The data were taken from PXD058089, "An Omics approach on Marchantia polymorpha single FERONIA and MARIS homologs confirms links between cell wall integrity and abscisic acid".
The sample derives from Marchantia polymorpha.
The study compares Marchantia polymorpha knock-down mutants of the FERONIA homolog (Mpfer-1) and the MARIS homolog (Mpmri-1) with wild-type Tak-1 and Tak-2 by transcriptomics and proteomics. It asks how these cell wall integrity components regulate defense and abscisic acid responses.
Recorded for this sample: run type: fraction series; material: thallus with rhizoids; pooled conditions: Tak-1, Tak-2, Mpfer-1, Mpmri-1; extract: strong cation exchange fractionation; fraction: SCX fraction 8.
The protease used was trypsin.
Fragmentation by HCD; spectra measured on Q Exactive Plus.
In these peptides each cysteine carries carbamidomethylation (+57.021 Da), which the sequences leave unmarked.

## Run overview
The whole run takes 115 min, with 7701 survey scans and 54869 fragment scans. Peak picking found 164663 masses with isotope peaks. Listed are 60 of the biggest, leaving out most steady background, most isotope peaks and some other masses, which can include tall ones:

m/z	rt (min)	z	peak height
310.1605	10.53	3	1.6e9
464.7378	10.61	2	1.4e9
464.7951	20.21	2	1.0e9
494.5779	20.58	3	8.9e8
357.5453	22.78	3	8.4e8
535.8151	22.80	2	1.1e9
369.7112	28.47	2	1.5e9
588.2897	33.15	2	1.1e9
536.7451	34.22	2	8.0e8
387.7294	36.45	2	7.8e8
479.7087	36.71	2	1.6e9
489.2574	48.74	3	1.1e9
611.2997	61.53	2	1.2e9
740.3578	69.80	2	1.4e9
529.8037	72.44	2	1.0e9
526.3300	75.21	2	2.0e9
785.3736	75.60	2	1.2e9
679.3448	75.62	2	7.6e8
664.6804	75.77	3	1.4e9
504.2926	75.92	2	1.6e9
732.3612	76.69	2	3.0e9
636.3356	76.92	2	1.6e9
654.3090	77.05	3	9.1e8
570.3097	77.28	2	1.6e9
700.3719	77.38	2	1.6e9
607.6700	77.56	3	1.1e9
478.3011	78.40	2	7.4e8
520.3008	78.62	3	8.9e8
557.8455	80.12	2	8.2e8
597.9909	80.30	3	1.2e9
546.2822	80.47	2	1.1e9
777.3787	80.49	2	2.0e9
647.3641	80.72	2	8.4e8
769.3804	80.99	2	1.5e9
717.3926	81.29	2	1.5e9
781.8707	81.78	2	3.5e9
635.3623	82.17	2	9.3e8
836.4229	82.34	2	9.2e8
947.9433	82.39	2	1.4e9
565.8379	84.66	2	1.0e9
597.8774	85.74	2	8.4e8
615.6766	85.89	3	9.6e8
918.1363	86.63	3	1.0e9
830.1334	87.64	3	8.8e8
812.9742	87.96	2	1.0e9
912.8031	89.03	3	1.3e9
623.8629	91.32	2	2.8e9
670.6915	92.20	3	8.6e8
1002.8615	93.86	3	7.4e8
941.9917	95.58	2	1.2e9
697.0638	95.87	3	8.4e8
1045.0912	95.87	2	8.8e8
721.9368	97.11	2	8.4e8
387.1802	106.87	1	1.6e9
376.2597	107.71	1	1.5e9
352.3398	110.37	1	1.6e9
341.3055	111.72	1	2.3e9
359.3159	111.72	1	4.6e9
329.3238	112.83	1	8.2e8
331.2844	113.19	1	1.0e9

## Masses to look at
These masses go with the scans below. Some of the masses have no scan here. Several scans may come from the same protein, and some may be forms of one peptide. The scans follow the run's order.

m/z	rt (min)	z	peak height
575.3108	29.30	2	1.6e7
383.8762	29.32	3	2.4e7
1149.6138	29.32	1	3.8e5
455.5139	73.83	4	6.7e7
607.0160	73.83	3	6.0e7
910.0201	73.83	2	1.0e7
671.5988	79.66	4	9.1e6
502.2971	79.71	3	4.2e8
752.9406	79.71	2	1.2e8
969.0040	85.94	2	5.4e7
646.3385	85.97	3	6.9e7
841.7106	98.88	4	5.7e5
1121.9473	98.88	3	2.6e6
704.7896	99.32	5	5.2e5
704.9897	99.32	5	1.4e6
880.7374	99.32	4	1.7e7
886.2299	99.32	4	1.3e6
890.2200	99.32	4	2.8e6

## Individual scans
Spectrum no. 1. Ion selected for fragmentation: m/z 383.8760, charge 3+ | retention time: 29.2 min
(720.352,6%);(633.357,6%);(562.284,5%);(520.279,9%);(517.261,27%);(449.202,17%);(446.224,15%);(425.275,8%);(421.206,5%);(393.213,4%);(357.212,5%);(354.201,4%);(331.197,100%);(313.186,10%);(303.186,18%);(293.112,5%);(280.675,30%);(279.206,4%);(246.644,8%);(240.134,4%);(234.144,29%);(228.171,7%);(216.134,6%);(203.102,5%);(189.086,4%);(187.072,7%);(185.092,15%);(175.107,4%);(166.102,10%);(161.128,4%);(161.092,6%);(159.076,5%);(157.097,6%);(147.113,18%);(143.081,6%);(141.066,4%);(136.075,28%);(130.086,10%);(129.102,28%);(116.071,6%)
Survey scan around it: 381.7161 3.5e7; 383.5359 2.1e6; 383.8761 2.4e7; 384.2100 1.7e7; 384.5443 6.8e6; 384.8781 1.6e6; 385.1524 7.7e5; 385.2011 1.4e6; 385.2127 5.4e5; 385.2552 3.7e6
Best hit: VKEYLADPSK (0.99)
Source protein: 60S acidic ribosomal protein P0 (AXG93_1130s1090, A0A176VJ96)
Annotation: 147.113 = y1, 234.144 = y2, 331.197 = y3, 166.102 = y3^2, 446.224 = y4, 517.261 = y5, 228.171 = b2, 357.212 = b3, 520.279 = b4, 633.357 = b5, 129.102 = y1-H2O, 130.086 = y1-NH3, 216.134 = y2-H2O, 313.186 = y3-H2O, 157.097 = y3-H2O^2, 159.076 = AD-CO internal, 185.092 = PS internal, 187.072 = AD internal, 293.112 = EY internal, 421.206 = KEY internal, 136.075 = imm Y

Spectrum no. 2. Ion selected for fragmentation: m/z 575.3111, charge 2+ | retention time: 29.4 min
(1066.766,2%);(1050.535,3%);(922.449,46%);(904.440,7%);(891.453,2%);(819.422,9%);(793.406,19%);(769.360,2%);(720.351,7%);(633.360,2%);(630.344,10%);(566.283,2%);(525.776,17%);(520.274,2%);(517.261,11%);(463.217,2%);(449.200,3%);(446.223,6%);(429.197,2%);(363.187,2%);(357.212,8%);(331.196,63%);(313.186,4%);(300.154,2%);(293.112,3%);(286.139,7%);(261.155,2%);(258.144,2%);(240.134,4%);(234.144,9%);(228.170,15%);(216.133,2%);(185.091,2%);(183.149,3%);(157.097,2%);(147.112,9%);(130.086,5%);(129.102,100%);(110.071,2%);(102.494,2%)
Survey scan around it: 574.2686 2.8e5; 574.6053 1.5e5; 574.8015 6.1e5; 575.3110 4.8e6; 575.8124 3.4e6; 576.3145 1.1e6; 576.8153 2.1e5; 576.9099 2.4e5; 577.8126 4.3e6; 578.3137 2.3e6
The same neutral mass as scan 1, in a different charge state and at about the same time. Shared peaks include scan 1's b3, b4, b5, y1, y2, y3, y4 and y5.
Best hit: VKEYLADPSK (0.99)
Source protein: 60S acidic ribosomal protein P0 (AXG93_1130s1090, A0A176VJ96)
Annotation: 147.112 = y1, 234.144 = y2, 331.196 = y3, 446.223 = y4, 517.261 = y5, 630.344 = y6, 793.406 = y7, 922.449 = y8, 1050.535 = y9, 525.776 = y9^2, 228.170 = b2, 357.212 = b3, 520.274 = b4, 633.360 = b5, 819.422 = b7, 129.102 = y1-H2O, 130.086 = y1-NH3, 216.133 = y2-H2O, 313.186 = y3-H2O, 429.197 = y4-NH3, 904.440 = y8-H2O, 157.097 = PS-CO internal, 185.091 = PS internal, 240.134 = KE-H2O internal, 258.144 = KE internal, 293.112 = EY internal, 300.154 = LAD internal, 463.217 = YLAD internal

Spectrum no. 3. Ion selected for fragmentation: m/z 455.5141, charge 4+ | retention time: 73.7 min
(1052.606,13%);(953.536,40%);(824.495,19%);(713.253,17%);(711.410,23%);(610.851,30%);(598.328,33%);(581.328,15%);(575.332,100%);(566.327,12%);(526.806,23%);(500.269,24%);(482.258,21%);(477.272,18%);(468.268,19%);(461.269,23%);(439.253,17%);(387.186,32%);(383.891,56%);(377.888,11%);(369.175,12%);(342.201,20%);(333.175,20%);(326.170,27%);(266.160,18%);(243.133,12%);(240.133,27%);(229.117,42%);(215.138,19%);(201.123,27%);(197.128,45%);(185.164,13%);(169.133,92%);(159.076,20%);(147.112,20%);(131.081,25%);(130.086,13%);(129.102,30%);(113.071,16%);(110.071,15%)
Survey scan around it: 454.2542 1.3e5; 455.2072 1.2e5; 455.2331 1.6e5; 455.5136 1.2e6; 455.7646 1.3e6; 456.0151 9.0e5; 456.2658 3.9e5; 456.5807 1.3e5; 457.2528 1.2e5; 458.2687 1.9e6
Best hit: GTVEIVAPVELIHKGEK (0.99)
Source protein: 60S acidic ribosomal protein P0 (AXG93_1130s1090, A0A176VJ96)
Annotation: 147.112 = y1, 333.175 = y3, 461.269 = y4, 598.328 = y5, 711.410 = y6, 824.495 = y7, 953.536 = y8, 477.272 = y8^2, 1052.606 = y9, 526.806 = y9^2, 575.332 = y10^2, 383.891 = y10^3, 610.851 = y11^2, 159.076 = b2, 387.186 = b4, 500.269 = b5, 129.102 = y1-H2O, 130.086 = y1-NH3, 468.268 = y8-H2O^2, 566.327 = y10-H2O^2, 240.133 = b3-H2O, 369.175 = b4-H2O, 482.258 = b5-H2O, 581.328 = b6-H2O, 131.081 = a2, 169.133 = PV-CO internal, 197.128 = PV internal, 201.123 = TV internal, 215.138 = EI-CO internal, 229.117 = VE internal, 243.133 = EI internal, 266.160 = HK internal, 326.170 = PVE internal, 342.201 = VEI internal, 439.253 = PVEL internal, 110.071 = imm H

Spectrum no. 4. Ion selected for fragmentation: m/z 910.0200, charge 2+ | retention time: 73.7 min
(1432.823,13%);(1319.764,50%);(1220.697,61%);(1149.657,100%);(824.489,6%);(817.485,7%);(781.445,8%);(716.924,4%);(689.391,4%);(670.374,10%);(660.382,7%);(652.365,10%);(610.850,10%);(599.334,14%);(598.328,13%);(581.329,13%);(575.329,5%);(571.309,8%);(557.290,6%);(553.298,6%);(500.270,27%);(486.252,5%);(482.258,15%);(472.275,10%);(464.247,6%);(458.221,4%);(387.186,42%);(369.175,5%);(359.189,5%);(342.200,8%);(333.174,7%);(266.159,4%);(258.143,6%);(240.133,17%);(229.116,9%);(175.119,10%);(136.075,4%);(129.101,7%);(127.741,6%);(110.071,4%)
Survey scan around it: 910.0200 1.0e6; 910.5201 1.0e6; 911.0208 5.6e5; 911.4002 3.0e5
The same neutral mass as scan 3, in a different charge state and at about the same time. Shared peaks include that scan's b4, b5, y3, y5, y7, y10^2 and y11^2.
Best hit: GTVEIVAPVELIHKGEK (0.99)
Source protein: 60S acidic ribosomal protein P0 (AXG93_1130s1090, A0A176VJ96)
Annotation: 333.174 = y3, 598.328 = y5, 824.489 = y7, 1149.657 = y10, 575.329 = y10^2, 1220.697 = y11, 610.850 = y11^2, 1319.764 = y12, 660.382 = y12^2, 716.924 = y13^2, 781.445 = y14^2, 258.143 = b3, 387.186 = b4, 500.270 = b5, 599.334 = b6, 670.374 = b7, 129.101 = y1-H2O, 240.133 = b3-H2O, 369.175 = b4-H2O, 482.258 = b5-H2O, 581.329 = b6-H2O, 652.365 = b7-H2O, 359.189 = a4, 472.275 = a5, 229.116 = VE internal, 266.159 = HK internal, 342.200 = VEI internal, 689.391 = PVELIH internal, 110.071 = imm H

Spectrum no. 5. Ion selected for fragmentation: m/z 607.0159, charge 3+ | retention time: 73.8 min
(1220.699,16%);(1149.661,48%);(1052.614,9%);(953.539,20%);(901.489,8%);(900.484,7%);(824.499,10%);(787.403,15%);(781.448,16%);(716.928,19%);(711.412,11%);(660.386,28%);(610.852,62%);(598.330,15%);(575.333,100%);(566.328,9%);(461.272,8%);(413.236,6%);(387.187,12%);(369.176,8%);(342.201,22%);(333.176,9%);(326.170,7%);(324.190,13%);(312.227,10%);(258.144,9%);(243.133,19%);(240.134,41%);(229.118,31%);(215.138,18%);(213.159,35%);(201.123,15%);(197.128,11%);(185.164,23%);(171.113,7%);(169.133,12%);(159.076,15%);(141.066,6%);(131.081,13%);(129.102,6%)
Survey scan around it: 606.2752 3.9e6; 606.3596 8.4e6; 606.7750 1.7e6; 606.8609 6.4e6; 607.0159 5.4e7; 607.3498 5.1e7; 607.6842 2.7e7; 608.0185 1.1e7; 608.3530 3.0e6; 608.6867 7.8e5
Same neutral mass as scan 4, at another charge and at about the same time. Recurring here: scan 4's y7, y10, y10^2, y11, y11^2, y12^2, y13^2 and y14^2.
Best hit: GTVEIVAPVELIHKGEK (0.99)
Source protein: 60S acidic ribosomal protein P0 (AXG93_1130s1090, A0A176VJ96)
Annotation: 333.176 = y3, 461.272 = y4, 598.330 = y5, 711.412 = y6, 824.499 = y7, 953.539 = y8, 1052.614 = y9, 1149.661 = y10, 575.333 = y10^2, 1220.699 = y11, 610.852 = y11^2, 660.386 = y12^2, 716.928 = y13^2, 781.448 = y14^2, 159.076 = b2, 258.144 = b3, 387.187 = b4, 129.102 = y1-H2O, 566.328 = y10-H2O^2, 141.066 = b2-H2O, 240.134 = b3-H2O, 369.176 = b4-H2O, 131.081 = a2, 169.133 = PV-CO internal, 171.113 = VA internal, 185.164 = IV-CO internal, 197.128 = PV internal, 201.123 = TV internal, 213.159 = IV internal, 215.138 = EI-CO internal, 229.118 = VE internal, 243.133 = EI internal, 324.190 = VEI-H2O internal, 326.170 = PVE internal, 342.201 = VEI internal, 413.236 = EIVA internal

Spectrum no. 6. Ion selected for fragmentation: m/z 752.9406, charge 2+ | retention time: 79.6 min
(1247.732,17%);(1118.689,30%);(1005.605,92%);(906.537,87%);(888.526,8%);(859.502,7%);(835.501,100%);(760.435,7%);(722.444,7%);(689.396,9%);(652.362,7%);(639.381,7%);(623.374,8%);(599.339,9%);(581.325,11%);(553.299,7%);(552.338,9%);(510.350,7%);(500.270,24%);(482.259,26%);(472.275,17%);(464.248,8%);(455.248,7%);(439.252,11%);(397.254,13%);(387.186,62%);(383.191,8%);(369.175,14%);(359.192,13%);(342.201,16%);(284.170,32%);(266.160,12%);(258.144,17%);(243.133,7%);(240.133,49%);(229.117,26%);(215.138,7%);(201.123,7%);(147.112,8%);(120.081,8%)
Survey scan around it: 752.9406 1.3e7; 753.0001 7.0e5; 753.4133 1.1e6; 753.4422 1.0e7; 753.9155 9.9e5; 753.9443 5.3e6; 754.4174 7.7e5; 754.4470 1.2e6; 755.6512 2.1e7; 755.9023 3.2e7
Against scan 4, this peptide measures about 314.16 Da lighter. The peaks in common include scan 4's b3, b4, b5 and b6. Moved by the same mass: scan 4's y5 to 284.170 (y2 here), y10 to 835.501 (y7 here), y11 to 906.537 (y8 here), y12 to 1005.605 (y9 here).
Best hit: GTVEIVAPVELIHK (0.99)
Source protein: 60S acidic ribosomal protein P0 (AXG93_1130s1090, A0A176VJ96)
Annotation: 147.112 = y1, 284.170 = y2, 397.254 = y3, 639.381 = y5, 835.501 = y7, 906.537 = y8, 1005.605 = y9, 1118.689 = y10, 1247.732 = y11, 258.144 = b3, 387.186 = b4, 500.270 = b5, 599.339 = b6, 266.160 = y2-H2O, 888.526 = y8-H2O, 240.133 = b3-H2O, 369.175 = b4-H2O, 482.259 = b5-H2O, 581.325 = b6-H2O, 652.362 = b7-H2O, 359.192 = a4, 472.275 = a5, 201.123 = TV internal, 215.138 = EI-CO internal, 229.117 = VE internal, 243.133 = EI internal, 342.201 = VEI internal, 439.252 = PVEL internal, 552.338 = PVELI internal, 689.396 = PVELIH internal

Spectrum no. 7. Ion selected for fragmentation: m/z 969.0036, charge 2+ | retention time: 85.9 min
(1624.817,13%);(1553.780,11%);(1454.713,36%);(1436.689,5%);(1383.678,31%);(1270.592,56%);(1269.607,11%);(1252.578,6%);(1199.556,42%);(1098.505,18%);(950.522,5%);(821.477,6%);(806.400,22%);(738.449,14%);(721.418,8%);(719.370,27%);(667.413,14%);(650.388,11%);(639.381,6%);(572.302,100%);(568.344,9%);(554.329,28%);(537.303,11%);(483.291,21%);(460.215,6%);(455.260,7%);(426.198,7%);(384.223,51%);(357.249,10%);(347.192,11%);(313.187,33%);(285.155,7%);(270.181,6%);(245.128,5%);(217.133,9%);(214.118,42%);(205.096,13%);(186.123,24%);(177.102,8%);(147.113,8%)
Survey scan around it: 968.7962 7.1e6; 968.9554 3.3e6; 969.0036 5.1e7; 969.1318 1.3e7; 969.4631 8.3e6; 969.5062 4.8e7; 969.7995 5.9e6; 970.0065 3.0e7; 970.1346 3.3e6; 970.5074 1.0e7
Best hit: NVVAVALATEYSFPQAEK (0.99)
Source protein: 60S acidic ribosomal protein P0 (AXG93_1130s1090, A0A176VJ96)
Annotation: 147.113 = y1, 347.192 = y3, 572.302 = y5, 719.370 = y6, 806.400 = y7, 1098.505 = y9, 1199.556 = y10, 1270.592 = y11, 1383.678 = y12, 1454.713 = y13, 1553.780 = y14, 1624.817 = y15, 214.118 = b2, 313.187 = b3, 384.223 = b4, 483.291 = b5, 554.329 = b6, 667.413 = b7, 738.449 = b8, 1252.578 = y11-H2O, 1436.689 = y13-H2O, 537.303 = b6-NH3, 650.388 = b7-NH3, 721.418 = b8-NH3, 950.522 = b10-H2O, 186.123 = a2, 217.133 = FP-CO internal, 245.128 = FP internal, 270.181 = VVA internal, 426.198 = PQAE internal, 460.215 = SFPQ internal

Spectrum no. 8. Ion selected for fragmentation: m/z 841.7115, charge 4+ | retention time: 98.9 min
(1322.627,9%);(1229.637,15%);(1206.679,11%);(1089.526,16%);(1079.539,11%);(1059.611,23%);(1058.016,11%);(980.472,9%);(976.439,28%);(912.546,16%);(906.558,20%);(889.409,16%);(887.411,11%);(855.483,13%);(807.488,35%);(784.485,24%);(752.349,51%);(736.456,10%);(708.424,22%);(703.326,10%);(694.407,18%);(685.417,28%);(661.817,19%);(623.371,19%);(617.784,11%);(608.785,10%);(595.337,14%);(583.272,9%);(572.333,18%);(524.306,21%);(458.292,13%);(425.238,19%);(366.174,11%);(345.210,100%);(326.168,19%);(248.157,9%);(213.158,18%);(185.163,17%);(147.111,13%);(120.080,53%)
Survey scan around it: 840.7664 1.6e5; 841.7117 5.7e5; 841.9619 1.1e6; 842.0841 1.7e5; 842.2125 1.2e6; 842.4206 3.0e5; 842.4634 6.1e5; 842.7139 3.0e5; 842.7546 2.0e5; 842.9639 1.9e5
Best hit: LVAPIDVVVPPGNTGLDPSQTSFFQVLNIPTK (0.90)
Source protein: 60S acidic ribosomal protein P0 (AXG93_1130s1090, A0A176VJ96)
Annotation: 147.111 = y1, 248.157 = y2, 345.210 = y3, 458.292 = y4, 572.333 = y5, 685.417 = y6, 784.485 = y7, 912.546 = y8, 1059.611 = y9, 1206.679 = y10, 1229.637 = y23^2, 213.158 = b2, 708.424 = b7, 807.488 = b8, 906.558 = b9, 595.337 = y10-NH3^2, 185.163 = a2, 326.168 = PID internal, 366.174 = PPGN internal, 425.238 = PIDV internal, 524.306 = PIDVV internal, 623.371 = PIDVVV internal, 120.080 = imm F

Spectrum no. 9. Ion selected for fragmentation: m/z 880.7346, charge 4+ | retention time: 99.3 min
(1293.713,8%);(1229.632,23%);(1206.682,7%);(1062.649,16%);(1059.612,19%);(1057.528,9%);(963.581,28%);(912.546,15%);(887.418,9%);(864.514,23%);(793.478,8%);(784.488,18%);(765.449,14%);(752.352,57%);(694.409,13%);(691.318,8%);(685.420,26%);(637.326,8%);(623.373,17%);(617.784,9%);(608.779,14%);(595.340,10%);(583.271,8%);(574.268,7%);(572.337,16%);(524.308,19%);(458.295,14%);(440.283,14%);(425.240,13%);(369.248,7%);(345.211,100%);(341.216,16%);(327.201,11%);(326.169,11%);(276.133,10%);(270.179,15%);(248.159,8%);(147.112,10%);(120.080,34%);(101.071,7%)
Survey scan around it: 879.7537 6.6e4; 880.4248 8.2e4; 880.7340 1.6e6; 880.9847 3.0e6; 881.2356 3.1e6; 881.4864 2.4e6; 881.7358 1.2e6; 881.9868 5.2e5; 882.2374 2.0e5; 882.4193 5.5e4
Against scan 8, this peptide measures about 156.09 Da heavier. Recurring here: that scan's y4, y5, y6, y7, y8, y9, y10 and y23^2. Moved by the same mass: that scan's b2 to 369.248 (b4 here), b7 to 864.514 (b9 here), b8 to 963.581 (b10 here), b9 to 1062.649 (b11 here).
Best hit: VGLVAPIDVVVPPGNTGLDPSQTSFFQVLNIPTK (0.99)
Source protein: 60S acidic ribosomal protein P0 (AXG93_1130s1090, A0A176VJ96)
Annotation: 147.112 = y1, 248.159 = y2, 345.211 = y3, 458.295 = y4, 572.337 = y5, 685.420 = y6, 784.488 = y7, 912.546 = y8, 1059.612 = y9, 1206.682 = y10, 1293.713 = y11, 1229.632 = y23^2, 270.179 = b3, 369.248 = b4, 440.283 = b5, 765.449 = b8, 864.514 = b9, 963.581 = b10, 1062.649 = b11, 327.201 = y3-H2O, 276.133 = FQ internal, 326.169 = PID internal, 341.216 = QVL internal, 425.240 = PIDV internal, 524.308 = PIDVV internal, 623.373 = PIDVVV internal, 101.071 = imm Q, 120.080 = imm F

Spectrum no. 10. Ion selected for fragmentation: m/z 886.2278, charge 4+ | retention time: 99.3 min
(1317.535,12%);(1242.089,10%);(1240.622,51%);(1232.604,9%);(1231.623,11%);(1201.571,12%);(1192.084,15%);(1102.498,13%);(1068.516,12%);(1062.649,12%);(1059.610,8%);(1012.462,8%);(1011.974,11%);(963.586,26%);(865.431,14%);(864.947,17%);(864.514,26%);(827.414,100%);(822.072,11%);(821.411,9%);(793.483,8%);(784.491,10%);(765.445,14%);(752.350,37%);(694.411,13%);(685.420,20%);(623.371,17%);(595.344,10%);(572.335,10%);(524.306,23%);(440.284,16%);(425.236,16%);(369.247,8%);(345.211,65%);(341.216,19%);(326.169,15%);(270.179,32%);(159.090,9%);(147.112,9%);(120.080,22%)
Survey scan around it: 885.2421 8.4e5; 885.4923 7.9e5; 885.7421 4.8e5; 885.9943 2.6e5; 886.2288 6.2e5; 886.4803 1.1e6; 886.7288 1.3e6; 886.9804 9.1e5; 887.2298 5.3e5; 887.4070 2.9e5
Best hit: VGLVAPIDVVVPPGNTGLDPSQTSFFQVLNIPTK + a sodium ion in place of a proton (+21.982 Da) (site open) (0.40); alternatively other (0.60)
Source protein: 60S acidic ribosomal protein P0 (AXG93_1130s1090, A0A176VJ96), if the peptide is right
Annotation: 147.112 = y1, 345.211 = y3, 572.335 = y5, 685.420 = y6, 784.491 = y7, 1059.610 = y9, 1192.084 = y22^2, 1240.622 = y23^2, 270.179 = b3, 369.247 = b4, 440.284 = b5, 765.445 = b8, 864.514 = b9, 963.586 = b10, 1062.649 = b11, 326.169 = PID internal, 341.216 = QVL internal, 425.236 = PIDV internal, 524.306 = PIDVV internal, 623.371 = PIDVVV internal, 120.080 = imm F

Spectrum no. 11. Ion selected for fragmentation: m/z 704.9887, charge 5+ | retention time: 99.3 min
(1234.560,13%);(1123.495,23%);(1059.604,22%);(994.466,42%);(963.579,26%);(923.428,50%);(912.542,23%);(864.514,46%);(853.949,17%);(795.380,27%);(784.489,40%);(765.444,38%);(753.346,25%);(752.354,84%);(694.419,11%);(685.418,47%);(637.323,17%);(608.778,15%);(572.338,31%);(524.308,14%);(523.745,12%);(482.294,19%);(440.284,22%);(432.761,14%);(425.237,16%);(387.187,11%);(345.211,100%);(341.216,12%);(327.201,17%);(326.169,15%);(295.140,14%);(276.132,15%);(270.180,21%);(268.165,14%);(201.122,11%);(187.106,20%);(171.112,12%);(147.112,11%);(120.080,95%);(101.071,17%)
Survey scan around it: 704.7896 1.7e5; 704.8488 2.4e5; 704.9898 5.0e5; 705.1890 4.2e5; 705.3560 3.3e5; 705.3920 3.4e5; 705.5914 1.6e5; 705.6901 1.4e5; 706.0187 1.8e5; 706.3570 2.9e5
Best hit: VGLVAPIDVVVPPGNTGLDPSQTSFFQVLNIPTK as its M+1 isotope (0.85); alternatively other (0.15)
Source protein: 60S acidic ribosomal protein P0 (AXG93_1130s1090, A0A176VJ96)
Annotation: 147.112 = y1, 345.211 = y3, 572.338 = y5, 685.418 = y6, 784.489 = y7, 912.542 = y8, 1059.604 = y9, 853.949 = y15^2, 270.180 = b3, 440.284 = b5, 765.444 = b8, 864.514 = b9, 963.579 = b10, 327.201 = y3-H2O, 171.112 = GL internal, 268.165 = VAP internal, 276.132 = FQ internal, 295.140 = FF internal, 326.169 = PID internal, 341.216 = QVL internal, 387.187 = TGLD internal, 425.237 = PIDV internal, 524.308 = PIDVV internal, 101.071 = imm Q, 120.080 = imm F

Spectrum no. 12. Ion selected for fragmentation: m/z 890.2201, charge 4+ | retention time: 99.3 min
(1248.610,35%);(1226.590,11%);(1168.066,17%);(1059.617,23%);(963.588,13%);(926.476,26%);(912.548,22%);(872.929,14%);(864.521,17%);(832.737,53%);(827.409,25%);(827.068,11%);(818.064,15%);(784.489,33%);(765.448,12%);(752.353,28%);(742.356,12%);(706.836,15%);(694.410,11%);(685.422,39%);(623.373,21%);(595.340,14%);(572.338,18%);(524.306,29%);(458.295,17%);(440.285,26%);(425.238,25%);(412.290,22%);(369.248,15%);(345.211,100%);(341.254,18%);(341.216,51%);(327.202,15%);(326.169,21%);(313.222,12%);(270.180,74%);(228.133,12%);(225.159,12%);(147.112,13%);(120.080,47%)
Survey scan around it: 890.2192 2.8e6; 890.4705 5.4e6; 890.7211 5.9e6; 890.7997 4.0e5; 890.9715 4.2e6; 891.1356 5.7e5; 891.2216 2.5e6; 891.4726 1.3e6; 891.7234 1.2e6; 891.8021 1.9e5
Best hit: VGLVAPIDVVVPPGNTGLDPSQTSFFQVLNIPTK, carrying a calcium ion in place of two protons (+37.947 Da) at an undetermined site (0.40); alternatively other (0.60)
Source protein: 60S acidic ribosomal protein P0 (AXG93_1130s1090, A0A176VJ96), if the peptide is right
Annotation: 147.112 = y1, 345.211 = y3, 458.295 = y4, 572.338 = y5, 685.422 = y6, 784.489 = y7, 912.548 = y8, 1059.617 = y9, 1248.610 = y23^2, 270.180 = b3, 369.248 = b4, 440.285 = b5, 765.448 = b8, 864.521 = b9, 963.588 = b10, 327.202 = y3-H2O, 341.254 = a4, 412.290 = a5, 228.133 = QV internal, 326.169 = PID internal, 341.216 = QVL internal, 425.238 = PIDV internal, 524.306 = PIDVV internal, 623.373 = PIDVVV internal, 120.080 = imm F

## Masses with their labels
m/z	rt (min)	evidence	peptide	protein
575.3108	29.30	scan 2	VKEYLADPSK	60S acidic ribosomal protein P0 (A0A176VJ96)
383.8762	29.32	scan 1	VKEYLADPSK	60S acidic ribosomal protein P0 (A0A176VJ96)
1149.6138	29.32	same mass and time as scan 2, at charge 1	VKEYLADPSK	60S acidic ribosomal protein P0 (A0A176VJ96)
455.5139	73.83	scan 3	GTVEIVAPVELIHKGEK	60S acidic ribosomal protein P0 (A0A176VJ96)
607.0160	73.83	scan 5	GTVEIVAPVELIHKGEK	60S acidic ribosomal protein P0 (A0A176VJ96)
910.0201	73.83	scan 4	GTVEIVAPVELIHKGEK	60S acidic ribosomal protein P0 (A0A176VJ96)
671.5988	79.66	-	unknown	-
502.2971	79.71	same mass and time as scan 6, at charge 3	GTVEIVAPVELIHK	60S acidic ribosomal protein P0 (A0A176VJ96)
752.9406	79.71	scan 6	GTVEIVAPVELIHK	60S acidic ribosomal protein P0 (A0A176VJ96)
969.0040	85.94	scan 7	NVVAVALATEYSFPQAEK	60S acidic ribosomal protein P0 (A0A176VJ96)
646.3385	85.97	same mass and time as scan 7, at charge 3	NVVAVALATEYSFPQAEK	60S acidic ribosomal protein P0 (A0A176VJ96)
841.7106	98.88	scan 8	LVAPIDVVVPPGNTGLDPSQTSFFQVLNIPTK	60S acidic ribosomal protein P0 (A0A176VJ96)
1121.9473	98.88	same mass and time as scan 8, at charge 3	LVAPIDVVVPPGNTGLDPSQTSFFQVLNIPTK	60S acidic ribosomal protein P0 (A0A176VJ96)
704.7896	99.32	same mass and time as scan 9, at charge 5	VGLVAPIDVVVPPGNTGLDPSQTSFFQVLNIPTK	60S acidic ribosomal protein P0 (A0A176VJ96)
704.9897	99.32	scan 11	VGLVAPIDVVVPPGNTGLDPSQTSFFQVLNIPTK as its M+1 isotope	60S acidic ribosomal protein P0 (A0A176VJ96)
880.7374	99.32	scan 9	VGLVAPIDVVVPPGNTGLDPSQTSFFQVLNIPTK	60S acidic ribosomal protein P0 (A0A176VJ96)
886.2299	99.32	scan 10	VGLVAPIDVVVPPGNTGLDPSQTSFFQVLNIPTK + a sodium ion in place of a proton (+21.982 Da) (site open) (only a guess)	60S acidic ribosomal protein P0 (A0A176VJ96), if the peptide is right
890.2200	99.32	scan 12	VGLVAPIDVVVPPGNTGLDPSQTSFFQVLNIPTK + a calcium ion in place of two protons (+37.947 Da) (site open) (only a guess)	60S acidic ribosomal protein P0 (A0A176VJ96), if the peptide is right

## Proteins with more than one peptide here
- Scans 1, 2, 3, 4, 5, 6, 7, 8, 9 and 11: 6 peptides of 60S acidic ribosomal protein P0 (AXG93_1130s1090, A0A176VJ96). These scans cover residues 116-149, 153-169 and 250-277 of its 324 residues. Scans 10 and 12 may belong here too.